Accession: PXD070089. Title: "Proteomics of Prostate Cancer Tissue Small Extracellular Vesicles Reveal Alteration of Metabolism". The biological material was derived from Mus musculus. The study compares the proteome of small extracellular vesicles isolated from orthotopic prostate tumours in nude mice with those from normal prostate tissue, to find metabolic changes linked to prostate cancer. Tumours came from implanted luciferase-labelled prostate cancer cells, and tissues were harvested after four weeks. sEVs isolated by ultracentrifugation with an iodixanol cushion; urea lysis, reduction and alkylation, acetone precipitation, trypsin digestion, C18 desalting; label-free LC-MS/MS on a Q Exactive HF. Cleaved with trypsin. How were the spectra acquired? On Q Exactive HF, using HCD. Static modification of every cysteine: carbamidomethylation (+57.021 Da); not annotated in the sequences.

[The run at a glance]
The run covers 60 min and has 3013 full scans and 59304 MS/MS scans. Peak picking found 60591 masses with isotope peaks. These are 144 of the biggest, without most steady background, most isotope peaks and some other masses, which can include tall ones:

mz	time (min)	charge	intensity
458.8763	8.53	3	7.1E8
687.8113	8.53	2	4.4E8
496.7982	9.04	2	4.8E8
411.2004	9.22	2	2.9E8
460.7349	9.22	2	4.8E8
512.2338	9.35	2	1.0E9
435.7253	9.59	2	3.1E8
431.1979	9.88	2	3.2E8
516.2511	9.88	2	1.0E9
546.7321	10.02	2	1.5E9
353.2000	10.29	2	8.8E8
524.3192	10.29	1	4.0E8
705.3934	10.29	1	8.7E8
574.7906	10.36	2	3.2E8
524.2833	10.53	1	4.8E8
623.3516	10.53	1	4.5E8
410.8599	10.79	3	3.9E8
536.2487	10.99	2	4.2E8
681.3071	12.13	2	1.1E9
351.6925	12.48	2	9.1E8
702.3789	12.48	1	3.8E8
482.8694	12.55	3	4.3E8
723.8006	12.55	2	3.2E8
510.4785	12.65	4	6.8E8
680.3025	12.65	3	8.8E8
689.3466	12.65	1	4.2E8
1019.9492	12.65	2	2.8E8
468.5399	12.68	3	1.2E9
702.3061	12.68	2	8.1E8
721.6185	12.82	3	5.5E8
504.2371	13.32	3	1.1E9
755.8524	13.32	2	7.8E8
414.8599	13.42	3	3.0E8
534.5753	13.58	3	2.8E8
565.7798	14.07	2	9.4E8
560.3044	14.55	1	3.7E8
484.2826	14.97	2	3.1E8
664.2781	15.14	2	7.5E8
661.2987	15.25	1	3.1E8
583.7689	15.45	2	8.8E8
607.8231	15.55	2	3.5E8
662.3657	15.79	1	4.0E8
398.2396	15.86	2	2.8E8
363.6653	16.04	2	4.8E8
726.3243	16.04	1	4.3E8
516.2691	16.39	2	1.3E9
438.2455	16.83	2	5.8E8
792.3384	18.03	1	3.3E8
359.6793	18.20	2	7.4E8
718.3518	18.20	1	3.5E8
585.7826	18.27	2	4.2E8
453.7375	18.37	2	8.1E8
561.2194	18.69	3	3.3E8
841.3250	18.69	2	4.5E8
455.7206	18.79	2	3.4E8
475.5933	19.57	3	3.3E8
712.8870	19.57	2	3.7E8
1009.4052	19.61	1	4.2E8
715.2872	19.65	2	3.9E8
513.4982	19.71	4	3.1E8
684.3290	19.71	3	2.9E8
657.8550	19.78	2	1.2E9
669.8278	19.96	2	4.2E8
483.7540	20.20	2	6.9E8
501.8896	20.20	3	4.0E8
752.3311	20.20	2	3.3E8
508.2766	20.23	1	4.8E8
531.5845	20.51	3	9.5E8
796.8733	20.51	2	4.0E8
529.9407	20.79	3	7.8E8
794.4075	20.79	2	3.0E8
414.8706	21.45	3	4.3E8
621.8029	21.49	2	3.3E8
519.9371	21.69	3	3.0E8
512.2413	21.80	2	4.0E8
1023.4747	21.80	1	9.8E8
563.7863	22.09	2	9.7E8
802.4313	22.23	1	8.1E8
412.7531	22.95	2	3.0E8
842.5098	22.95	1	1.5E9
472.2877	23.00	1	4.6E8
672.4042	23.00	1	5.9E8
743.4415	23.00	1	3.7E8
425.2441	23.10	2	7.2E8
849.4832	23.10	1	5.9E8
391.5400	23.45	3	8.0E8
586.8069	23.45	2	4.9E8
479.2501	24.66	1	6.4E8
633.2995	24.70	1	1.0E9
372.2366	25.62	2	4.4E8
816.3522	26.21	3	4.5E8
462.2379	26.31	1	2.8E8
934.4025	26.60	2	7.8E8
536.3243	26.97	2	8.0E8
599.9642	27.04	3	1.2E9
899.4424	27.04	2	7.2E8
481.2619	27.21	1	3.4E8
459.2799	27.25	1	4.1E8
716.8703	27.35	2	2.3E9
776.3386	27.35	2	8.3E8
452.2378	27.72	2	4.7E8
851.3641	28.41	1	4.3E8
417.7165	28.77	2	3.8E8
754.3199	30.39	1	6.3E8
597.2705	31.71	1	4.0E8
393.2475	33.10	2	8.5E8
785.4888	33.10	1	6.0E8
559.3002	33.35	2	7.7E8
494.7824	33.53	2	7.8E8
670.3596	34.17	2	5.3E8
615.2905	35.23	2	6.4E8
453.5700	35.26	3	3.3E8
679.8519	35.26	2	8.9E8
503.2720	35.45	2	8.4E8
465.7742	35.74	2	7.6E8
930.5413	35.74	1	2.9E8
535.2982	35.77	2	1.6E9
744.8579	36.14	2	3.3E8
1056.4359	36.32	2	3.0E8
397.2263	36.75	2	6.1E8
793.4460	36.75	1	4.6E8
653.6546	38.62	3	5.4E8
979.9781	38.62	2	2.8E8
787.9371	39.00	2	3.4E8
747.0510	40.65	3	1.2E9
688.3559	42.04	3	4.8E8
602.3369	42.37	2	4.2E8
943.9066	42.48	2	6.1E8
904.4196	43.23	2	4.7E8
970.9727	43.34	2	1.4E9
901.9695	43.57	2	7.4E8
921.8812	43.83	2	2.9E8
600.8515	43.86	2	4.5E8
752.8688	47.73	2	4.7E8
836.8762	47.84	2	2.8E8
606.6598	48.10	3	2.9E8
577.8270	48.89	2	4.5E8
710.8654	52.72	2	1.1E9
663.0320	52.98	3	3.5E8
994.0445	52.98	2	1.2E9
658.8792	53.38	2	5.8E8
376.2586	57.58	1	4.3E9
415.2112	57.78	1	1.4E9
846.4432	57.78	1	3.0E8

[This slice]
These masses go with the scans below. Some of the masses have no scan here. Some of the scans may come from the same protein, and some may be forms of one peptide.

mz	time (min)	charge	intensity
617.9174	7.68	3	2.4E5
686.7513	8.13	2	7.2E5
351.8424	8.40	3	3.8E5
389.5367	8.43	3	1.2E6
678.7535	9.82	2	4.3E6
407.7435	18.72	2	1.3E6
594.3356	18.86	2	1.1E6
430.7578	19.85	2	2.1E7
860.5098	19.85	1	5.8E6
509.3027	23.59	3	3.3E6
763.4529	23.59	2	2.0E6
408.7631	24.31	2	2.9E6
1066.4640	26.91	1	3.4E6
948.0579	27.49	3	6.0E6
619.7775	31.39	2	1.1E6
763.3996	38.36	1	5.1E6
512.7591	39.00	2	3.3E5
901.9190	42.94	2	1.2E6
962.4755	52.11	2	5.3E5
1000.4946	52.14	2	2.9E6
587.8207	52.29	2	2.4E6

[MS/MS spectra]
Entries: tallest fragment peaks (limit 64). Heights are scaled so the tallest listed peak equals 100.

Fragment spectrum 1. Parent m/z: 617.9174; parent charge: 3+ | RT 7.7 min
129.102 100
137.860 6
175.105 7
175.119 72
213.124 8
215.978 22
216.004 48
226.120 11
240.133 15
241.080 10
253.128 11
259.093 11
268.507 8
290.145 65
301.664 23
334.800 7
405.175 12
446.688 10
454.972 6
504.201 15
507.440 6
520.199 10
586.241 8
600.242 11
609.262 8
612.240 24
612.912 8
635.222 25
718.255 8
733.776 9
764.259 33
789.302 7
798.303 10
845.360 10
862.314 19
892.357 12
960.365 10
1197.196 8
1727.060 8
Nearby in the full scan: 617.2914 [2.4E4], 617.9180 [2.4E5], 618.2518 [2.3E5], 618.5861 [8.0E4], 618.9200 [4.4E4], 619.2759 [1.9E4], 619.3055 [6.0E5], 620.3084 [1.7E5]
First choice: KEEEEAEDKEDDDDR - confident
From: Calreticulin (Calr, P14211)
Assigned peaks:
129.102 100 ?
137.860 6 ?
175.105 7 ?
175.119 72 y1
213.124 8 ?
215.978 22 ?
216.004 48 ?
226.120 11 ?
240.133 15 b2-H2O
241.080 10 internal EE-H2O
253.128 11 ?
259.093 11 internal EE
268.507 8 ?
290.145 65 y2
301.664 23 ?
334.800 7 ?
405.175 12 y3
446.688 10 y7++
454.972 6 ?
504.201 15 y8++
507.440 6 ?
520.199 10 y4
586.241 8 ?
600.242 11 ?
609.262 8 b10++
612.240 24 parent-NH3+++
612.912 8 ?
635.222 25 y5
718.255 8 ?
733.776 9 ?
764.259 33 y6
789.302 7 y13-NH3++
798.303 10 ?
845.360 10 b7
862.314 19 y14++
892.357 12 y7
960.365 10 b8
1197.196 8 ?
1727.060 8 ?

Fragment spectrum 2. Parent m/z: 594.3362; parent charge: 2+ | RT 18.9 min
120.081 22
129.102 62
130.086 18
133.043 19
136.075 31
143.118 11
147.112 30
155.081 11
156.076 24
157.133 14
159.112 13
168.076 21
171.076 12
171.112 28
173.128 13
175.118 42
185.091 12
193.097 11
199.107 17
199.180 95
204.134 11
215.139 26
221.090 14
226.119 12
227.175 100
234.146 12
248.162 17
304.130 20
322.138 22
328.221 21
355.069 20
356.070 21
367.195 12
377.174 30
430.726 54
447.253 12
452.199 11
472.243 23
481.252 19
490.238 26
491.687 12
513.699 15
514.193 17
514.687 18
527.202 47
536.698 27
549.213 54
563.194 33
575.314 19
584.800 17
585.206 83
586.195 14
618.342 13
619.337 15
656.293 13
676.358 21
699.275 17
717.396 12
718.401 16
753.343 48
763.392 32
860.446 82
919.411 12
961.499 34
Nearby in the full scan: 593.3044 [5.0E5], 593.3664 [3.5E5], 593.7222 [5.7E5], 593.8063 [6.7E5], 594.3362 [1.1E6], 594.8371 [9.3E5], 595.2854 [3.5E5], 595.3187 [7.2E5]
First choice: ILTPSTGAGVGSK - confident
From: Collagen alpha-3(VI) chain (Col6a3, E9PWQ3)
Assigned peaks:
120.081 22 ?
129.102 62 y1-H2O
130.086 18 y1-NH3
133.043 19 ?
136.075 31 ?
143.118 11 ?
147.112 30 y1
155.081 11 ?
156.076 24 ?
157.133 14 ?
159.112 13 ?
168.076 21 ?
171.076 12 ?
171.112 28 ?
173.128 13 ?
175.118 42 ?
185.091 12 ?
193.097 11 ?
199.107 17 ?
199.180 95 a2
204.134 11 ?
215.139 26 ?
221.090 14 ?
226.119 12 ?
227.175 100 b2
234.146 12 y2
248.162 17 ?
304.130 20 ?
322.138 22 ?
328.221 21 b3
355.069 20 ?
356.070 21 ?
367.195 12 ?
377.174 30 ?
430.726 54 y10++
447.253 12 y5
452.199 11 ?
472.243 23 y11-H2O++
481.252 19 y11++
490.238 26 ?
491.687 12 ?
513.699 15 ?
514.193 17 ?
514.687 18 ?
527.202 47 ?
536.698 27 ?
549.213 54 ?
563.194 33 ?
575.314 19 y7
584.800 17 ?
585.206 83 ?
586.195 14 ?
618.342 13 ?
619.337 15 ?
656.293 13 ?
676.358 21 y8
699.275 17 ?
717.396 12 ?
718.401 16 ?
753.343 48 ?
763.392 32 y9
860.446 82 y10
919.411 12 ?
961.499 34 y11

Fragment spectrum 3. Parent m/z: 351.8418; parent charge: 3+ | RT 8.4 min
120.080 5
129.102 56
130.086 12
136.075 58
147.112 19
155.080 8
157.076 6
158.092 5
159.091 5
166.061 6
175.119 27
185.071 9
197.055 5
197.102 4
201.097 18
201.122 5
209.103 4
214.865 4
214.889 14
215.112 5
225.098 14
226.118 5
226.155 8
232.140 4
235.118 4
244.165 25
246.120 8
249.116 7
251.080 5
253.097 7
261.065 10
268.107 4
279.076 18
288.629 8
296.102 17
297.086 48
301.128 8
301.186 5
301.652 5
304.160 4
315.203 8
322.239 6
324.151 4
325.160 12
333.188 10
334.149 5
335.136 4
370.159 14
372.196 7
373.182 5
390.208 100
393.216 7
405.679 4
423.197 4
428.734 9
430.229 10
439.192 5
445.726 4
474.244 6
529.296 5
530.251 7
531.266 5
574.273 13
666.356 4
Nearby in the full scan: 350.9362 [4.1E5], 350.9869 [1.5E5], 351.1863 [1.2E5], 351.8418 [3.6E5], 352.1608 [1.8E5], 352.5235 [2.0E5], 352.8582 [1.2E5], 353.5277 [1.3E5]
First choice: YHSHVDAPK - confident
From: Ceruloplasmin (Cp, Q61147)
Assigned peaks:
120.080 5 ?
129.102 56 y1-H2O
130.086 12 y1-NH3
136.075 58 immonium Y
147.112 19 y1
155.080 8 ?
157.076 6 ?
158.092 5 ?
159.091 5 ?
166.061 6 ?
175.119 27 ?
185.071 9 ?
197.055 5 ?
197.102 4 ?
201.097 18 ?
201.122 5 ?
209.103 4 ?
214.865 4 ?
214.889 14 ?
215.112 5 ?
225.098 14 ?
226.118 5 ?
226.155 8 y2-H2O
232.140 4 ?
235.118 4 ?
244.165 25 y2
246.120 8 ?
249.116 7 ?
251.080 5 ?
253.097 7 ?
261.065 10 ?
268.107 4 ?
279.076 18 ?
288.629 8 ?
296.102 17 ?
297.086 48 ?
301.128 8 b2
301.186 5 ?
301.652 5 ?
304.160 4 ?
315.203 8 y3
322.239 6 ?
324.151 4 ?
325.160 12 ?
333.188 10 ?
334.149 5 ?
335.136 4 ?
370.159 14 b6++
372.196 7 ?
373.182 5 ?
390.208 100 ?
393.216 7 ?
405.679 4 b7++
423.197 4 internal HVDA
428.734 9 ?
430.229 10 y4
439.192 5 internal SHVD
445.726 4 y8++
474.244 6 ?
529.296 5 y5
530.251 7 ?
531.266 5 ?
574.273 13 ?
666.356 4 y6

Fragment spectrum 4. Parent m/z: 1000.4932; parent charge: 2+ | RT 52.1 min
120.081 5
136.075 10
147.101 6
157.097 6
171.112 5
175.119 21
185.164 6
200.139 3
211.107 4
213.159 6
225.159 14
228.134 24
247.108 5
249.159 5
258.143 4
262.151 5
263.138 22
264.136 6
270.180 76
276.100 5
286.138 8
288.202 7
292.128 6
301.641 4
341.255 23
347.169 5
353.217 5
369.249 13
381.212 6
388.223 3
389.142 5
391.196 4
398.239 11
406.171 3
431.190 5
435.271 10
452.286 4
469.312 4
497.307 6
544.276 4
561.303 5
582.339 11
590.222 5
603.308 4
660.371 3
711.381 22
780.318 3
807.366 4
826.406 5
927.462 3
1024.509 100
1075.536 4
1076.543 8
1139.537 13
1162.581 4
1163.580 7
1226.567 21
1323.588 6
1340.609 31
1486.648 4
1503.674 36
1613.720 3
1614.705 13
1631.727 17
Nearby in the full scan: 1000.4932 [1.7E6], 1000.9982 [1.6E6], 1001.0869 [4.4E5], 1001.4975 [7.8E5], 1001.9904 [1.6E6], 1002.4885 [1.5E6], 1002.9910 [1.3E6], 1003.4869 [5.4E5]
First choice: VGLVQYNSDPTDEFFLR - confident
From: Collagen alpha-3(VI) chain (Col6a3, E9PWQ3)
Assigned peaks:
120.081 5 immonium F
136.075 10 immonium Y
147.101 6 ?
157.097 6 b2
171.112 5 internal GL
175.119 21 y1
185.164 6 internal LV-CO
200.139 3 internal VQ-CO
211.107 4 ?
213.159 6 internal LV
225.159 14 ?
228.134 24 internal VQ
247.108 5 ?
249.159 5 ?
258.143 4 ?
262.151 5 ?
263.138 22 ?
264.136 6 internal QY-CO
270.180 76 b3
276.100 5 ?
286.138 8 ?
288.202 7 y2
292.128 6 internal QY
301.641 4 ?
341.255 23 a4
347.169 5 ?
353.217 5 ?
369.249 13 b4
381.212 6 ?
388.223 3 ?
389.142 5 ?
391.196 4 internal VQY
398.239 11 internal GLVQ
406.171 3 internal QYN
431.190 5 ?
435.271 10 y3
452.286 4 ?
469.312 4 a5
497.307 6 b5
544.276 4 ?
561.303 5 ?
582.339 11 y4
590.222 5 ?
603.308 4 ?
660.371 3 b6
711.381 22 y5
780.318 3 ?
807.366 4 y13-H2O++
826.406 5 y6
927.462 3 y7
1024.509 100 y8
1075.536 4 ?
1076.543 8 ?
1139.537 13 y9
1162.581 4 ?
1163.580 7 ?
1226.567 21 y10
1323.588 6 y11-NH3
1340.609 31 y11
1486.648 4 y12-NH3
1503.674 36 y12
1613.720 3 y13-H2O
1614.705 13 y13-NH3
1631.727 17 y13

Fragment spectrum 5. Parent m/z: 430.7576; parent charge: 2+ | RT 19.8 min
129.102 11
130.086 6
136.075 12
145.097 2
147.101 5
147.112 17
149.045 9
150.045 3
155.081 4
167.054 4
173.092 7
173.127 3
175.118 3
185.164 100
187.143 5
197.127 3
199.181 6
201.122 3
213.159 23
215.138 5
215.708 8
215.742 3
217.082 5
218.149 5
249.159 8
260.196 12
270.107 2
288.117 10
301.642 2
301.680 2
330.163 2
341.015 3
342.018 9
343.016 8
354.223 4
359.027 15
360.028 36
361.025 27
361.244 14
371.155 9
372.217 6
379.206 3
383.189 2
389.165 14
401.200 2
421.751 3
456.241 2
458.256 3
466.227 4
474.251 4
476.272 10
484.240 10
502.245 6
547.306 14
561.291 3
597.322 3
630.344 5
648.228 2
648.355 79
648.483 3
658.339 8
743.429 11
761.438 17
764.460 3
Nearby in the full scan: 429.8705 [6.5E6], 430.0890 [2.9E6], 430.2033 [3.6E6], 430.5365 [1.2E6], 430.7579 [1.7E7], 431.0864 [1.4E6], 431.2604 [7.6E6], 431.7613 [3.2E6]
First choice: VLTADTLK - confident
From: Collagen alpha-3(VI) chain (Col6a3, E9PWQ3)
Assigned peaks:
129.102 11 y1-H2O
130.086 6 y1-NH3
136.075 12 ?
145.097 2 internal TA-CO
147.101 5 ?
147.112 17 y1
149.045 9 ?
150.045 3 ?
155.081 4 internal TA-H2O
167.054 4 ?
173.092 7 internal TA
173.127 3 ?
175.118 3 ?
185.164 100 a2
187.143 5 internal LT-CO
197.127 3 internal LT-H2O
199.181 6 ?
201.122 3 ?
213.159 23 b2
215.138 5 internal LT
215.708 8 ?
215.742 3 ?
217.082 5 internal DT
218.149 5 ?
249.159 8 ?
260.196 12 y2
270.107 2 internal TAD-H2O
288.117 10 internal TAD
301.642 2 ?
301.680 2 ?
330.163 2 internal DTL
341.015 3 ?
342.018 9 ?
343.016 8 ?
354.223 4 ?
359.027 15 ?
360.028 36 ?
361.025 27 ?
361.244 14 y3
371.155 9 ?
372.217 6 y7-H2O++
379.206 3 ?
383.189 2 ?
389.165 14 internal TADT
401.200 2 internal LTAD
421.751 3 parent-H2O++
456.241 2 ?
458.256 3 y4-H2O
466.227 4 ?
474.251 4 ?
476.272 10 y4
484.240 10 ?
502.245 6 ?
547.306 14 y5
561.291 3 ?
597.322 3 ?
630.344 5 y6-H2O
648.228 2 ?
648.355 79 y6
648.483 3 ?
658.339 8 ?
743.429 11 y7-H2O
761.438 17 y7
764.460 3 ?

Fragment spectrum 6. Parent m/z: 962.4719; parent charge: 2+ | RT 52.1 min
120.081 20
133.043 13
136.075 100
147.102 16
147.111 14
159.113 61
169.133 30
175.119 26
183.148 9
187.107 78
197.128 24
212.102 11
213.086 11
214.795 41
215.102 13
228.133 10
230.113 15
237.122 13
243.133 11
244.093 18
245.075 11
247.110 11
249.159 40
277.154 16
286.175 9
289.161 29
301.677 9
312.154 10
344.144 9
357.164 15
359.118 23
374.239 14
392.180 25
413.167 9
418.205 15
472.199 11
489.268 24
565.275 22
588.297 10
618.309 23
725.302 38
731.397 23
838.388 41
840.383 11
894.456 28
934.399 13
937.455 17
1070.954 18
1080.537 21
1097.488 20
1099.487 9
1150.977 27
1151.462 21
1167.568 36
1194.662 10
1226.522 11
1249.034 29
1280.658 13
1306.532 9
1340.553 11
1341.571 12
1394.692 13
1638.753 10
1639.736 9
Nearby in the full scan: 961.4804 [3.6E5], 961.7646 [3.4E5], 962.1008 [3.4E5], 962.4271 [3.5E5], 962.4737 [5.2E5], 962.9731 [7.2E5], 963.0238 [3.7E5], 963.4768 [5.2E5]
First choice: SVVDENLSWYLEDNIK - confident
From: Ceruloplasmin (Cp, Q61147)
Assigned peaks:
120.081 20 ?
133.043 13 ?
136.075 100 immonium Y
147.102 16 ?
147.111 14 y1
159.113 61 a2
169.133 30 ?
175.119 26 ?
183.148 9 ?
187.107 78 b2
197.128 24 ?
212.102 11 ?
213.086 11 ?
214.795 41 ?
215.102 13 ?
228.133 10 ?
230.113 15 ?
237.122 13 ?
243.133 11 ?
244.093 18 ?
245.075 11 ?
247.110 11 ?
249.159 40 ?
277.154 16 ?
286.175 9 b3
289.161 29 ?
301.677 9 ?
312.154 10 ?
344.144 9 internal VDE
357.164 15 ?
359.118 23 internal DEN
374.239 14 y3
392.180 25 ?
413.167 9 ?
418.205 15 ?
472.199 11 ?
489.268 24 y4
565.275 22 ?
588.297 10 ?
618.309 23 y5
725.302 38 ?
731.397 23 y6
838.388 41 ?
840.383 11 ?
894.456 28 y7
934.399 13 ?
937.455 17 ?
1070.954 18 ?
1080.537 21 y8
1097.488 20 ?
1099.487 9 ?
1150.977 27 ?
1151.462 21 ?
1167.568 36 y9
1194.662 10 ?
1226.522 11 ?
1249.034 29 ?
1280.658 13 y10
1306.532 9 ?
1340.553 11 ?
1341.571 12 ?
1394.692 13 y11
1638.753 10 y13
1639.736 9 ?

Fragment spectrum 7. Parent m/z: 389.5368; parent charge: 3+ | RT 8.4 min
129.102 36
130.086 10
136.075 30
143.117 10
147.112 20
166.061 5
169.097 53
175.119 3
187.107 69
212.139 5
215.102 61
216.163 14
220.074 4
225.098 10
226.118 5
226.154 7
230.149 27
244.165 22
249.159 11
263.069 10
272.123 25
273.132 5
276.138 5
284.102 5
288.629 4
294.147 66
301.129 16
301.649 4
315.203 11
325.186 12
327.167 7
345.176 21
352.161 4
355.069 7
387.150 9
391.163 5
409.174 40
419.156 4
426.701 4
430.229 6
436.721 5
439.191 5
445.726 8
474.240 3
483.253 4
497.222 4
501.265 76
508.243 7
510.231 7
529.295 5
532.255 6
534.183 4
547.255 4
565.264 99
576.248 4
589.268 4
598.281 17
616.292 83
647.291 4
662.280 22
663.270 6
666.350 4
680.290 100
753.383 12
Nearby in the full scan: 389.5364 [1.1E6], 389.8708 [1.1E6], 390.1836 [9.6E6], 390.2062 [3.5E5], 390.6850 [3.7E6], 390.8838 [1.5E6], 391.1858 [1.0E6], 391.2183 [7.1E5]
Against scan 3, the neutral mass is about 113.09 Da heavier. The peaks in common include that scan's y1, y2, y3, y4, y5, y6 and y8++. Moved by the same mass, divided by the ion's charge: scan 3's b6++ to 426.70 (b7++ here).
First choice: IYHSHVDAPK - probable
From: Ceruloplasmin (Cp, Q61147)
Assigned peaks:
129.102 36 y1-H2O
130.086 10 y1-NH3
136.075 30 immonium Y
143.117 10 ?
147.112 20 y1
166.061 5 ?
169.097 53 ?
175.119 3 ?
187.107 69 ?
212.139 5 ?
215.102 61 ?
216.163 14 ?
220.074 4 ?
225.098 10 ?
226.118 5 ?
226.154 7 y2-H2O
230.149 27 ?
244.165 22 y2
249.159 11 a2
263.069 10 ?
272.123 25 ?
273.132 5 ?
276.138 5 ?
284.102 5 ?
288.629 4 ?
294.147 66 ?
301.129 16 ?
301.649 4 ?
315.203 11 y3
325.186 12 ?
327.167 7 ?
345.176 21 ?
352.161 4 ?
355.069 7 ?
387.150 9 ?
391.163 5 ?
409.174 40 ?
419.156 4 ?
426.701 4 b7++
430.229 6 y4
436.721 5 y8-H2O++
439.191 5 ?
445.726 8 y8++
474.240 3 ?
483.253 4 ?
497.222 4 ?
501.265 76 ?
508.243 7 ?
510.231 7 ?
529.295 5 y5
532.255 6 ?
534.183 4 ?
547.255 4 ?
565.264 99 ?
576.248 4 ?
589.268 4 ?
598.281 17 ?
616.292 83 ?
647.291 4 ?
662.280 22 ?
663.270 6 ?
666.350 4 y6
680.290 100 ?
753.383 12 y7

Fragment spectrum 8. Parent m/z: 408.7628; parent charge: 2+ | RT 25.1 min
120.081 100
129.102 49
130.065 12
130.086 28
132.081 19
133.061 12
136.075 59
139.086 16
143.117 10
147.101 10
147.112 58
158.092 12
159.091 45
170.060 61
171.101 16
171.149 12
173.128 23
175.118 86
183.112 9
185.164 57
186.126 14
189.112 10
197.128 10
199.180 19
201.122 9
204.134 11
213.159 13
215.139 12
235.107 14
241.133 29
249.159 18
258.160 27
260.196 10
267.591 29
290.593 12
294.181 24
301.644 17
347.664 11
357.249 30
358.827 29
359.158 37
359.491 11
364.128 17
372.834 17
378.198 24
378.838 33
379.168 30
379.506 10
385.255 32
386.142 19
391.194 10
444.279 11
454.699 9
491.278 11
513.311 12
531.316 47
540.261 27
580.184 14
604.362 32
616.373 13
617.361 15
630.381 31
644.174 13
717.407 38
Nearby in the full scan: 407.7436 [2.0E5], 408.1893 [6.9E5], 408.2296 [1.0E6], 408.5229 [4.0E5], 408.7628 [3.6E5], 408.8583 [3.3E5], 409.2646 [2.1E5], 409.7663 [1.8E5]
First choice: LVLISSGK - likely
From: Collagen alpha-3(VI) chain (Col6a3, E9PWQ3), if the peptide is right
Assigned peaks:
120.081 100 ?
129.102 49 y1-H2O
130.065 12 ?
130.086 28 y1-NH3
132.081 19 ?
133.061 12 ?
136.075 59 ?
139.086 16 ?
143.117 10 ?
147.101 10 ?
147.112 58 y1
158.092 12 ?
159.091 45 ?
170.060 61 ?
171.101 16 ?
171.149 12 ?
173.128 23 ?
175.118 86 ?
183.112 9 ?
185.164 57 a2
186.126 14 ?
189.112 10 ?
197.128 10 ?
199.180 19 ?
201.122 9 ?
204.134 11 y2
213.159 13 b2
215.139 12 ?
235.107 14 ?
241.133 29 ?
249.159 18 ?
258.160 27 ?
260.196 10 ?
267.591 29 ?
290.593 12 ?
294.181 24 ?
301.644 17 ?
347.664 11 ?
357.249 30 ?
358.827 29 ?
359.158 37 ?
359.491 11 ?
364.128 17 ?
372.834 17 ?
378.198 24 y4
378.838 33 ?
379.168 30 ?
379.506 10 ?
385.255 32 ?
386.142 19 ?
391.194 10 ?
444.279 11 ?
454.699 9 ?
491.278 11 y5
513.311 12 ?
531.316 47 ?
540.261 27 ?
580.184 14 ?
604.362 32 y6
616.373 13 ?
617.361 15 ?
630.381 31 ?
644.174 13 ?
717.407 38 ?

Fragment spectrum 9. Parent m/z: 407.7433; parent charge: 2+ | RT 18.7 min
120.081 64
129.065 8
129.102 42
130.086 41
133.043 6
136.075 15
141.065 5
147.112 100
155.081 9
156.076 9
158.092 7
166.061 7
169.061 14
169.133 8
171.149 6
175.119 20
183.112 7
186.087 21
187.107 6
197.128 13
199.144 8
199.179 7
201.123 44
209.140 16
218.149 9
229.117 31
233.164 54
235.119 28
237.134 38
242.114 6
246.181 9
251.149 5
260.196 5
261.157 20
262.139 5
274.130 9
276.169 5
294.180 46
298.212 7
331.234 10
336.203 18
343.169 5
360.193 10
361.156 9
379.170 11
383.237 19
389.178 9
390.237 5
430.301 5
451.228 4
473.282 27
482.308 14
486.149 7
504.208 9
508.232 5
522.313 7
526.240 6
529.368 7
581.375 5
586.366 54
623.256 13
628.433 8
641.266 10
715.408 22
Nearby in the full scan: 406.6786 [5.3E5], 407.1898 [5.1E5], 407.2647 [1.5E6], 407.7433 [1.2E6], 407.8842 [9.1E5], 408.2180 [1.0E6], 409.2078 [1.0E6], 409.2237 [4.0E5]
First choice: VEIINAR - probable
From: Glutathione hydrolase 5 proenzyme (Ggt5, Q9Z2A9)
Assigned peaks:
120.081 64 ?
129.065 8 ?
129.102 42 ?
130.086 41 ?
133.043 6 ?
136.075 15 ?
141.065 5 ?
147.112 100 ?
155.081 9 ?
156.076 9 ?
158.092 7 y1-NH3
166.061 7 ?
169.061 14 ?
169.133 8 ?
171.149 6 ?
175.119 20 y1
183.112 7 ?
186.087 21 ?
187.107 6 ?
197.128 13 ?
199.144 8 ?
199.179 7 ?
201.123 44 a2
209.140 16 ?
218.149 9 ?
229.117 31 b2
233.164 54 ?
235.119 28 ?
237.134 38 ?
242.114 6 ?
246.181 9 ?
251.149 5 ?
260.196 5 ?
261.157 20 ?
262.139 5 ?
274.130 9 ?
276.169 5 ?
294.180 46 ?
298.212 7 ?
331.234 10 ?
336.203 18 ?
343.169 5 y3-NH3
360.193 10 ?
361.156 9 ?
379.170 11 ?
383.237 19 ?
389.178 9 ?
390.237 5 ?
430.301 5 ?
451.228 4 ?
473.282 27 y4
482.308 14 ?
486.149 7 ?
504.208 9 ?
508.232 5 ?
522.313 7 ?
526.240 6 ?
529.368 7 ?
581.375 5 ?
586.366 54 y5
623.256 13 ?
628.433 8 ?
641.266 10 ?
715.408 22 y6
Apparently also in the isolation window: HPGSFDVVHVK [z=3] - y1 147.11, b2 235.12, y2 246.18, b4 379.17, y3 383.24, y4 482.31, b5 526.24, y5 581.38, b6 641.27

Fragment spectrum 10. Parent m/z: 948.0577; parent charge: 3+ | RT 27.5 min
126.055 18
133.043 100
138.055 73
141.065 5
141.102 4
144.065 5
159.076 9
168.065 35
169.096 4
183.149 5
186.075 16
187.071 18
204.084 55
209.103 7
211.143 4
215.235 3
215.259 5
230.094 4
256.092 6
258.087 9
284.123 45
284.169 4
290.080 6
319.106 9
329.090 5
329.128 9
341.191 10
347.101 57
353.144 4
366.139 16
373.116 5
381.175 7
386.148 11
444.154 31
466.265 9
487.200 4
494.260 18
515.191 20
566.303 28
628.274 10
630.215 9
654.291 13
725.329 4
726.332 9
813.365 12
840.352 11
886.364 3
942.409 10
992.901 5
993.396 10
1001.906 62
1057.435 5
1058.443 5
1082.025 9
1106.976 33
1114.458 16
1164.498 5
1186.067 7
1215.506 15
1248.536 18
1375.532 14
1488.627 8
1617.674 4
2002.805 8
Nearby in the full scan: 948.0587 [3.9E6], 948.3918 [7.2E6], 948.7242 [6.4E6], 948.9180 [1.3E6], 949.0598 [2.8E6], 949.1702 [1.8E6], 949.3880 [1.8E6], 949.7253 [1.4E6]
First choice: GECPADPLPCQELCTGDESCPQGHK - confident
From: WAP four-disulfide core domain protein 3 (Wfdc3, Q14AE4)
Assigned peaks:
126.055 18 ?
133.043 100 immonium C(cam)
138.055 73 ?
141.065 5 ?
141.102 4 internal PA-CO
144.065 5 ?
159.076 9 a2
168.065 35 ?
169.096 4 internal PA
183.149 5 internal PL-CO
186.075 16 ?
187.071 18 b2
204.084 55 ?
209.103 7 ?
211.143 4 internal PL
215.235 3 ?
215.259 5 ?
230.094 4 ?
256.092 6 ?
258.087 9 ?
284.123 45 internal PAD
284.169 4 y2
290.080 6 internal EC
319.106 9 a3
329.090 5 b3-H2O
329.128 9 internal CPA
341.191 10 y3
347.101 57 b3
353.144 4 ?
366.139 16 ?
373.116 5 ?
381.175 7 internal PADP
386.148 11 internal PCQ
444.154 31 b4
466.265 9 ?
487.200 4 a5
494.260 18 internal PADPL
515.191 20 b5
566.303 28 y5
628.274 10 internal PCQEL
630.215 9 b6
654.291 13 ?
725.329 4 internal PLPCQE
726.332 9 y6
813.365 12 y7
840.352 11 b8
886.364 3 ?
942.409 10 y8
992.901 5 y17-H2O++
993.396 10 y17-NH3++
1001.906 62 y17++
1057.435 5 y9
1058.443 5 y18++
1082.025 9 ?
1106.976 33 y19++
1114.458 16 y10
1164.498 5 y20++
1186.067 7 ?
1215.506 15 y11
1248.536 18 y22++
1375.532 14 y12
1488.627 8 y13
1617.674 4 y14
2002.805 8 y17

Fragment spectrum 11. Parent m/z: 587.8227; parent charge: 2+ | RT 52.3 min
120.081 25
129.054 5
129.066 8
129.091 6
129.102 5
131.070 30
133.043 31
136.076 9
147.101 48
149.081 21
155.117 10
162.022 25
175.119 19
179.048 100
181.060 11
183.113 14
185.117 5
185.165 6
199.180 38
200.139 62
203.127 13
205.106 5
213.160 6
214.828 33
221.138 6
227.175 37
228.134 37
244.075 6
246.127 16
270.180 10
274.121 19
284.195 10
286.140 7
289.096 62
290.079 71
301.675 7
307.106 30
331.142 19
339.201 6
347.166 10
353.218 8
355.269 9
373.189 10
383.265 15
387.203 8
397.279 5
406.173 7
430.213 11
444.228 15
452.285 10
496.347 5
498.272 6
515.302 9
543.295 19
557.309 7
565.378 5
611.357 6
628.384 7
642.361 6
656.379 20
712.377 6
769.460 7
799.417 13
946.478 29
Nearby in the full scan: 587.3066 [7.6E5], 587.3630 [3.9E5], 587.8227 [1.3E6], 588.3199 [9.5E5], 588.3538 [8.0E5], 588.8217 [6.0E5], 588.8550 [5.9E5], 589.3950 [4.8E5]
First choice: ILVGLCIVQC - confident
From: WAP four-disulfide core domain protein 3 (Wfdc3, Q14AE4)
Assigned peaks:
120.081 25 ?
129.054 5 ?
129.066 8 ?
129.091 6 ?
129.102 5 ?
131.070 30 ?
133.043 31 immonium C(cam)
136.076 9 ?
147.101 48 ?
149.081 21 ?
155.117 10 ?
162.022 25 ?
175.119 19 ?
179.048 100 y1
181.060 11 ?
183.113 14 ?
185.117 5 ?
185.165 6 ?
199.180 38 a2
200.139 62 ?
203.127 13 ?
205.106 5 ?
213.160 6 ?
214.828 33 ?
221.138 6 ?
227.175 37 b2
228.134 37 ?
244.075 6 ?
246.127 16 ?
270.180 10 internal LVG
274.121 19 ?
284.195 10 ?
286.140 7 ?
289.096 62 y2-H2O
290.079 71 y2-NH3
301.675 7 ?
307.106 30 y2
331.142 19 internal GLC
339.201 6 ?
347.166 10 ?
353.218 8 ?
355.269 9 a4
373.189 10 internal CIV
383.265 15 b4
387.203 8 internal LCI
397.279 5 ?
406.173 7 y3
430.213 11 internal VGLC
444.228 15 internal GLCI
452.285 10 ?
496.347 5 b5
498.272 6 ?
515.302 9 ?
543.295 19 ?
557.309 7 ?
565.378 5 ?
611.357 6 ?
628.384 7 a6
642.361 6 ?
656.379 20 b6
712.377 6 ?
769.460 7 b7
799.417 13 ?
946.478 29 ?

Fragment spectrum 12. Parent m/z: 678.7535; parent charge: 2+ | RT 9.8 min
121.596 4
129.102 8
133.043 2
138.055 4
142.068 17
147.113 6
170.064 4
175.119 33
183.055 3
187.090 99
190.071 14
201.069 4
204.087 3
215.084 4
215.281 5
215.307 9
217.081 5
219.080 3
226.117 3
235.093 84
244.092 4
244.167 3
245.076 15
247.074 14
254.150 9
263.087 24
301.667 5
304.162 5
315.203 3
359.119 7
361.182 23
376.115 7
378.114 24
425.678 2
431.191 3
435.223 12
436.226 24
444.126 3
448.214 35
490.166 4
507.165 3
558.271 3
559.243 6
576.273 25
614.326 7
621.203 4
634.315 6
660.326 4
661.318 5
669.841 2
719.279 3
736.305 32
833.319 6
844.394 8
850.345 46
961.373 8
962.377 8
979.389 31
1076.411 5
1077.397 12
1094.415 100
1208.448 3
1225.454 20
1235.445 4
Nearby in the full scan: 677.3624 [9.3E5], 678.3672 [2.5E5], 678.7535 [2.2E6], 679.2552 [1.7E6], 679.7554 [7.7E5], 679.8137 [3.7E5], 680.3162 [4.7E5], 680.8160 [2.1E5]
First choice: MMDENCQSGER - confident
From: WAP four-disulfide core domain protein 3 (Wfdc3, Q14AE4)
Assigned peaks:
121.596 4 ?
129.102 8 ?
133.043 2 immonium C(cam)
138.055 4 ?
142.068 17 ?
147.113 6 ?
170.064 4 ?
175.119 33 y1
183.055 3 ?
187.090 99 ?
190.071 14 ?
201.069 4 ?
204.087 3 ?
215.084 4 ?
215.281 5 ?
215.307 9 ?
217.081 5 ?
219.080 3 internal MD-CO
226.117 3 ?
235.093 84 a2
244.092 4 internal EN
244.167 3 ?
245.076 15 b2-H2O
247.074 14 internal MD
254.150 9 ?
263.087 24 b2
301.667 5 ?
304.162 5 y2
315.203 3 ?
359.119 7 internal DEN
361.182 23 y3
376.115 7 internal MDE
378.114 24 b3
425.678 2 y7++
431.191 3 y4-NH3
435.223 12 ?
436.226 24 ?
444.126 3 ?
448.214 35 y4
490.166 4 ?
507.165 3 ?
558.271 3 ?
559.243 6 y5-NH3
576.273 25 y5
614.326 7 ?
621.203 4 b5
634.315 6 ?
660.326 4 ?
661.318 5 ?
669.841 2 ?
719.279 3 y6-NH3
736.305 32 y6
833.319 6 y7-NH3
844.394 8 ?
850.345 46 y7
961.373 8 y8-H2O
962.377 8 y8-H2O isotope
979.389 31 y8
1076.411 5 y9-H2O
1077.397 12 y9-NH3
1094.415 100 y9
1208.448 3 ?
1225.454 20 y10
1235.445 4 ?

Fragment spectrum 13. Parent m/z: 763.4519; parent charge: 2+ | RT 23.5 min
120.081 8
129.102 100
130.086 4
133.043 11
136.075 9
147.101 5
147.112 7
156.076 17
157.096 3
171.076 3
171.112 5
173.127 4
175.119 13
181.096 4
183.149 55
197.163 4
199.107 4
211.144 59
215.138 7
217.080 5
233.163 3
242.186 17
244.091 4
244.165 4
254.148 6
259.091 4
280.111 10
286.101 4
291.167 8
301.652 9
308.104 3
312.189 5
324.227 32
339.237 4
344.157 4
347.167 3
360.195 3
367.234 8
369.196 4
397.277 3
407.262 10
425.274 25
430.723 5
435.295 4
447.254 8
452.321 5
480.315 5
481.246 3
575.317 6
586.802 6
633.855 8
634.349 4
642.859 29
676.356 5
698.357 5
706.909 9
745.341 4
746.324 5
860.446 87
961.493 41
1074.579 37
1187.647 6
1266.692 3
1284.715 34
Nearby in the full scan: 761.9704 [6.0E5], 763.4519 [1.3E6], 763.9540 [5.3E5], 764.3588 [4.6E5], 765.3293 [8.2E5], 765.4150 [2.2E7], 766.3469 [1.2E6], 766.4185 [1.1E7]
Compared with scan 2, this peptide measures about 338.23 Da heavier. The peaks in common include scan 2's y1, y5, y7, y8, y10, y10++, y11 and y11++.
First choice: LKPILTPSTGAGVGSK - confident
From: Collagen alpha-3(VI) chain (Col6a3, E9PWQ3)
Assigned peaks:
120.081 8 ?
129.102 100 y1-H2O
130.086 4 y1-NH3
133.043 11 ?
136.075 9 ?
147.101 5 ?
147.112 7 y1
156.076 17 ?
157.096 3 internal GV
171.076 3 ?
171.112 5 internal TP-CO
173.127 4 ?
175.119 13 ?
181.096 4 internal TP-H2O
183.149 55 internal PI-CO
197.163 4 ?
199.107 4 internal TP
211.144 59 internal PI
215.138 7 internal LT
217.080 5 ?
233.163 3 ?
242.186 17 b2
244.091 4 ?
244.165 4 ?
254.148 6 ?
259.091 4 ?
280.111 10 ?
286.101 4 ?
291.167 8 y3
301.652 9 ?
308.104 3 ?
312.189 5 internal LTP
324.227 32 internal PIL
339.237 4 b3
344.157 4 ?
347.167 3 ?
360.195 3 ?
367.234 8 ?
369.196 4 ?
397.277 3 ?
407.262 10 ?
425.274 25 internal PILT
430.723 5 y10++
435.295 4 b4-NH3
447.254 8 y5
452.321 5 b4
480.315 5 ?
481.246 3 y11++
575.317 6 y7
586.802 6 ?
633.855 8 y14-H2O++
634.349 4 y14-NH3++
642.859 29 y14++
676.356 5 y8
698.357 5 ?
706.909 9 y15++
745.341 4 ?
746.324 5 ?
860.446 87 y10
961.493 41 y11
1074.579 37 y12
1187.647 6 y13
1266.692 3 y14-H2O
1284.715 34 y14

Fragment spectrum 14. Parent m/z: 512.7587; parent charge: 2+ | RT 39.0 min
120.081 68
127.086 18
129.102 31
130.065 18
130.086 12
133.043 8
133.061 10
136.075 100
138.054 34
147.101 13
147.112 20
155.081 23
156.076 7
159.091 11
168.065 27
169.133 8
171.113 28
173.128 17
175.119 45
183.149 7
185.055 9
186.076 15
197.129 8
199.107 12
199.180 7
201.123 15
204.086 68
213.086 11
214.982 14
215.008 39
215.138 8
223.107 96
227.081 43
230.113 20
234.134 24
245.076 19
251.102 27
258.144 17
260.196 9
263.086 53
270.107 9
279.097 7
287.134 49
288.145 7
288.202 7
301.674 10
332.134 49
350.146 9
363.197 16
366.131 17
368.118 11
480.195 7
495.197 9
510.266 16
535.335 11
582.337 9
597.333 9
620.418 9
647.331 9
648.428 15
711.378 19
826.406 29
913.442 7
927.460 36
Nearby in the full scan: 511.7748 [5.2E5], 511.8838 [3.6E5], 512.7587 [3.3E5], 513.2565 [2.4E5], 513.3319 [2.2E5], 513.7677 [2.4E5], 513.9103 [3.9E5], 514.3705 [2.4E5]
Relative to scan 4, the neutral mass is about 975.47 Da lighter. Recurring here: scan 4's y1, y2, y4, y5, y6 and y7.
First choice: PTDEFFLR - probable
From: Collagen alpha-3(VI) chain (Col6a3, E9PWQ3)
Assigned peaks:
120.081 68 immonium F
127.086 18 ?
129.102 31 ?
130.065 18 ?
130.086 12 ?
133.043 8 ?
133.061 10 ?
136.075 100 ?
138.054 34 ?
147.101 13 ?
147.112 20 ?
155.081 23 ?
156.076 7 ?
159.091 11 ?
168.065 27 ?
169.133 8 ?
171.113 28 a2
173.128 17 ?
175.119 45 y1
183.149 7 ?
185.055 9 ?
186.076 15 ?
197.129 8 ?
199.107 12 b2
199.180 7 ?
201.123 15 ?
204.086 68 ?
213.086 11 ?
214.982 14 ?
215.008 39 ?
215.138 8 ?
223.107 96 ?
227.081 43 ?
230.113 20 ?
234.134 24 ?
245.076 19 ?
251.102 27 ?
258.144 17 ?
260.196 9 ?
263.086 53 ?
270.107 9 ?
279.097 7 ?
287.134 49 ?
288.145 7 ?
288.202 7 y2
301.674 10 ?
332.134 49 ?
350.146 9 ?
363.197 16 ?
366.131 17 ?
368.118 11 ?
480.195 7 ?
495.197 9 ?
510.266 16 ?
535.335 11 ?
582.337 9 y4
597.333 9 ?
620.418 9 ?
647.331 9 ?
648.428 15 ?
711.378 19 y5
826.406 29 y6
913.442 7 ?
927.460 36 y7

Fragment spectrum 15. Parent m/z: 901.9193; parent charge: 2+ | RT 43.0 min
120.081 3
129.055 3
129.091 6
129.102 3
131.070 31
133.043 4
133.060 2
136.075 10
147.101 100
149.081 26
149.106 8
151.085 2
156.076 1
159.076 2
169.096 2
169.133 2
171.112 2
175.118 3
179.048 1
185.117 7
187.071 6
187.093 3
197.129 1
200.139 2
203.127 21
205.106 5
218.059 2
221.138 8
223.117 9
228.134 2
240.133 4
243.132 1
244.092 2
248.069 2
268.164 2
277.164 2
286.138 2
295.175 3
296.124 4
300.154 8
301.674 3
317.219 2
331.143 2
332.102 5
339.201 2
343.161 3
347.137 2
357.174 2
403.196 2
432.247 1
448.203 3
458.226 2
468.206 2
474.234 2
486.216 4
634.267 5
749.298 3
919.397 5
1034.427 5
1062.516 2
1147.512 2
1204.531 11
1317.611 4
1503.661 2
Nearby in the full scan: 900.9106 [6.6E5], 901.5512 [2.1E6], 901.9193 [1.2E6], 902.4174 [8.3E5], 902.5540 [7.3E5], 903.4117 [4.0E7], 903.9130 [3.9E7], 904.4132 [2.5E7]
First choice: GELGEIGLDGLDGEEGDK - confident
From: Collagen alpha-3(VI) chain (Col6a3, E9PWQ3)
Assigned peaks:
120.081 3 ?
129.055 3 ?
129.091 6 ?
129.102 3 y1-H2O
131.070 31 ?
133.043 4 ?
133.060 2 ?
136.075 10 ?
147.101 100 ?
149.081 26 ?
149.106 8 ?
151.085 2 ?
156.076 1 ?
159.076 2 a2
169.096 2 ?
169.133 2 ?
171.112 2 ?
175.118 3 ?
179.048 1 ?
185.117 7 ?
187.071 6 b2
187.093 3 ?
197.129 1 ?
200.139 2 ?
203.127 21 ?
205.106 5 ?
218.059 2 ?
221.138 8 ?
223.117 9 ?
228.134 2 ?
240.133 4 ?
243.132 1 ?
244.092 2 ?
248.069 2 ?
268.164 2 ?
277.164 2 ?
286.138 2 ?
295.175 3 ?
296.124 4 ?
300.154 8 b3
301.674 3 ?
317.219 2 ?
331.143 2 ?
332.102 5 ?
339.201 2 ?
343.161 3 ?
347.137 2 ?
357.174 2 b4
403.196 2 ?
432.247 1 ?
448.203 3 y4
458.226 2 a5
468.206 2 b5-H2O
474.234 2 ?
486.216 4 b5
634.267 5 y6
749.298 3 y7
919.397 5 y9
1034.427 5 y10
1062.516 2 ?
1147.512 2 y11
1204.531 11 y12
1317.611 4 y13
1503.661 2 y15

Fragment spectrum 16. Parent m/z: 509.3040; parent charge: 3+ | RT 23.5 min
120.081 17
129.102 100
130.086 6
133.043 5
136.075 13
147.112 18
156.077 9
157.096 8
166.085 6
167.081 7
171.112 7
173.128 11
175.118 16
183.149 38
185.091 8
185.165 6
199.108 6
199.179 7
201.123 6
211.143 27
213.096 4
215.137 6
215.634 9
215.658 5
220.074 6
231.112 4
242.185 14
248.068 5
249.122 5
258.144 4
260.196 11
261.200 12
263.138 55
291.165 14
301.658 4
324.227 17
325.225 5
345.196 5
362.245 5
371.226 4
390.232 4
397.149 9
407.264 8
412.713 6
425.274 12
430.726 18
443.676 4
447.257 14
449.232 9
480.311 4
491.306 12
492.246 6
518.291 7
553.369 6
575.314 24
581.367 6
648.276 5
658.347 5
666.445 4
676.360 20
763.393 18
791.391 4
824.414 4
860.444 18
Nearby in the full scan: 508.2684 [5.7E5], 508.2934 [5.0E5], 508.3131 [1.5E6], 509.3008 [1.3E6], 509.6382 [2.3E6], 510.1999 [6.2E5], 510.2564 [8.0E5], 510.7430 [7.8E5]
The same neutral mass as scan 13, in a different charge state and at about the same time. Recurring here: scan 13's b2, y1, y3, y5, y7, y8, y10 and y10++.
First choice: LKPILTPSTGAGVGSK - confident
From: Collagen alpha-3(VI) chain (Col6a3, E9PWQ3)
Assigned peaks:
120.081 17 ?
129.102 100 y1-H2O
130.086 6 y1-NH3
133.043 5 ?
136.075 13 ?
147.112 18 y1
156.077 9 ?
157.096 8 ?
166.085 6 ?
167.081 7 ?
171.112 7 ?
173.128 11 ?
175.118 16 ?
183.149 38 ?
185.091 8 ?
185.165 6 ?
199.108 6 ?
199.179 7 ?
201.123 6 ?
211.143 27 ?
213.096 4 ?
215.137 6 ?
215.634 9 ?
215.658 5 ?
220.074 6 ?
231.112 4 ?
242.185 14 b2
248.068 5 ?
249.122 5 ?
258.144 4 ?
260.196 11 ?
261.200 12 ?
263.138 55 ?
291.165 14 y3
301.658 4 ?
324.227 17 internal PIL
325.225 5 ?
345.196 5 ?
362.245 5 ?
371.226 4 ?
390.232 4 y4
397.149 9 ?
407.264 8 ?
412.713 6 ?
425.274 12 internal PILT
430.726 18 y10++
443.676 4 ?
447.257 14 y5
449.232 9 ?
480.311 4 ?
491.306 12 ?
492.246 6 ?
518.291 7 y6
553.369 6 ?
575.314 24 y7
581.367 6 ?
648.276 5 ?
658.347 5 y8-H2O
666.445 4 ?
676.360 20 y8
763.393 18 y9
791.391 4 ?
824.414 4 ?
860.444 18 y10

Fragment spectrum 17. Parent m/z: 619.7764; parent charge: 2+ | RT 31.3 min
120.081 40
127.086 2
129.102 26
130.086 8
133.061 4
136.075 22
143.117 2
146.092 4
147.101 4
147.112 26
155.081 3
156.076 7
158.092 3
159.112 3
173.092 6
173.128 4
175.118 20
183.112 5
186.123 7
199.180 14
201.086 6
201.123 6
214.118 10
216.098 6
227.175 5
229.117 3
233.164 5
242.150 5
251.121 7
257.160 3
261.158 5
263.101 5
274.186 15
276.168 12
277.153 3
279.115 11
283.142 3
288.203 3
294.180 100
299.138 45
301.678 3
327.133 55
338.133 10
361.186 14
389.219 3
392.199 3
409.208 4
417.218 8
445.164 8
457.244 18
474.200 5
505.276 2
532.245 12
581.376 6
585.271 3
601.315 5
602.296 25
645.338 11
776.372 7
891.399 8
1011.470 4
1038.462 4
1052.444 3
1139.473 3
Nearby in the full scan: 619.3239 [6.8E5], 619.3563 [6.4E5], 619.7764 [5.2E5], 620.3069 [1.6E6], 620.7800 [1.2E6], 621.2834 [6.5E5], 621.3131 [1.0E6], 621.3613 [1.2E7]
First choice: VSDEEMMELR - possible
From: Plastin-2 (Lcp1, Q61233), if the peptide is right
Assigned peaks:
120.081 40 ?
127.086 2 ?
129.102 26 ?
130.086 8 ?
133.061 4 ?
136.075 22 ?
143.117 2 ?
146.092 4 ?
147.101 4 ?
147.112 26 ?
155.081 3 ?
156.076 7 ?
158.092 3 y1-NH3
159.112 3 a2
173.092 6 ?
173.128 4 ?
175.118 20 y1
183.112 5 ?
186.123 7 ?
199.180 14 ?
201.086 6 ?
201.123 6 ?
214.118 10 ?
216.098 6 ?
227.175 5 ?
229.117 3 ?
233.164 5 ?
242.150 5 ?
251.121 7 ?
257.160 3 ?
261.158 5 ?
263.101 5 ?
274.186 15 ?
276.168 12 ?
277.153 3 ?
279.115 11 ?
283.142 3 ?
288.203 3 y2
294.180 100 ?
299.138 45 ?
301.678 3 ?
327.133 55 ?
338.133 10 ?
361.186 14 ?
389.219 3 ?
392.199 3 ?
409.208 4 ?
417.218 8 ?
445.164 8 ?
457.244 18 ?
474.200 5 ?
505.276 2 ?
532.245 12 ?
581.376 6 ?
585.271 3 ?
601.315 5 ?
602.296 25 ?
645.338 11 ?
776.372 7 ?
891.399 8 ?
1011.470 4 ?
1038.462 4 ?
1052.444 3 y8
1139.473 3 y9

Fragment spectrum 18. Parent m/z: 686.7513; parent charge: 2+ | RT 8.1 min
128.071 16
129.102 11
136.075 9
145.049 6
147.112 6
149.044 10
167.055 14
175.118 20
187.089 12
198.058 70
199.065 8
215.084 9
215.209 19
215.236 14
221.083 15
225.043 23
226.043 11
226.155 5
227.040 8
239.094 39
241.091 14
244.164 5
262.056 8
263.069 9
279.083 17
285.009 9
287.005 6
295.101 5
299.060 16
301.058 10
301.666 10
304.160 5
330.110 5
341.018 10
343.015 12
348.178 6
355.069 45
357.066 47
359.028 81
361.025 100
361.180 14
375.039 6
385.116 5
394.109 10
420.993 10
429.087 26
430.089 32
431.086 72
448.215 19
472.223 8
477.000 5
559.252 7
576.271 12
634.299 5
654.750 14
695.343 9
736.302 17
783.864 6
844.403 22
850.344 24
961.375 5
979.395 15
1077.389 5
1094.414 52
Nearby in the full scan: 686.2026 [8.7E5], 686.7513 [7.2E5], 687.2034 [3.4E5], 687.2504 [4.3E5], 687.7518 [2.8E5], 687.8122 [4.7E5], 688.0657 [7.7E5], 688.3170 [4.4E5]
Compared with scan 12, the neutral mass is about 16.00 Da heavier. Recurring here: scan 12's y2, y3, y4, y5, y6, y7, y8 and y9. Moved by the same mass: scan 12's b2 to 279.08, b3 to 394.11.
First choice: MM[Oxidation]DENCQSGER - likely; alternatively M[Oxidation]MDENCQSGER - unlikely
Too few site-determining ions to place the modification firmly.
From: WAP four-disulfide core domain protein 3 (Wfdc3, Q14AE4)
Assigned peaks under the best match:
128.071 16 ?
129.102 11 ?
136.075 9 ?
145.049 6 ?
147.112 6 ?
149.044 10 ?
167.055 14 ?
175.118 20 y1
187.089 12 ?
198.058 70 ?
199.065 8 ?
215.084 9 b2-CH4SO
215.209 19 ?
215.236 14 ?
221.083 15 ?
225.043 23 ?
226.043 11 ?
226.155 5 ?
227.040 8 ?
239.094 39 ?
241.091 14 ?
244.164 5 ?
262.056 8 ?
263.069 9 ?
279.083 17 b2
285.009 9 ?
287.005 6 ?
295.101 5 ?
299.060 16 ?
301.058 10 ?
301.666 10 ?
304.160 5 y2
330.110 5 b3-CH4SO
341.018 10 ?
343.015 12 ?
348.178 6 ?
355.069 45 ?
357.066 47 ?
359.028 81 ?
361.025 100 ?
361.180 14 y3
375.039 6 ?
385.116 5 ?
394.109 10 b3
420.993 10 ?
429.087 26 ?
430.089 32 ?
431.086 72 ?
448.215 19 y4
472.223 8 ?
477.000 5 ?
559.252 7 y5-NH3
576.271 12 y5
634.299 5 ?
654.750 14 parent-CH4SO++
695.343 9 ?
736.302 17 y6
783.864 6 ?
844.403 22 ?
850.344 24 y7
961.375 5 y8-H2O
979.395 15 y8
1077.389 5 y9-NH3
1094.414 52 y9

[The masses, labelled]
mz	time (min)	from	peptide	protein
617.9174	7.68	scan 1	KEEEEAEDKEDDDDR	Calr
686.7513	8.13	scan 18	MM[Oxidation]DENCQSGER (site uncertain)	Wfdc3
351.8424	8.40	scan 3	YHSHVDAPK	Cp
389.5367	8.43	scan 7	IYHSHVDAPK	Cp
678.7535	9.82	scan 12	MMDENCQSGER	Wfdc3
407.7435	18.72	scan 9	VEIINAR	Ggt5
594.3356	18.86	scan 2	ILTPSTGAGVGSK	Col6a3
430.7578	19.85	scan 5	VLTADTLK	Col6a3
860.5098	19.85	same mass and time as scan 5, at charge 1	VLTADTLK	Col6a3
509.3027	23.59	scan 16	LKPILTPSTGAGVGSK	Col6a3
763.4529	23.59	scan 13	LKPILTPSTGAGVGSK	Col6a3
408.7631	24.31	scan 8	LVLISSGK (uncertain)	Col6a3, if the peptide is right
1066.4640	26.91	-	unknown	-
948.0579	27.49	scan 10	GECPADPLPCQELCTGDESCPQGHK	Wfdc3
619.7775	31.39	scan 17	VSDEEMMELR (only a guess)	Lcp1, if the peptide is right
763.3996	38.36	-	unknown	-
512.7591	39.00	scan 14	PTDEFFLR	Col6a3
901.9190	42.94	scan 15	GELGEIGLDGLDGEEGDK	Col6a3
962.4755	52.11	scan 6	SVVDENLSWYLEDNIK	Cp
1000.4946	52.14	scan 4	VGLVQYNSDPTDEFFLR	Col6a3
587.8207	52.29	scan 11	ILVGLCIVQC	Wfdc3

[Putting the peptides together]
- Scans 2, 4, 5, 13, 14, 15 and 16: 6 peptides of Collagen alpha-3(VI) chain (Col6a3, E9PWQ3). These scans cover residues 1213-1228, 1675-1691, 1921-1928 and 2101-2118 of its 3284 residues. Scan 8 may belong here too.
- Scans 3, 6 and 7: 3 peptides of Ceruloplasmin (Cp, Q61147). These scans cover residues 177-186 and 221-236 of its 1061 residues.
- Scans 10, 11, 12 and 18: 3 peptides of WAP four-disulfide core domain protein 3 (Wfdc3, Q14AE4). These scans cover residues 23-47 and 72-92 of its 130 residues.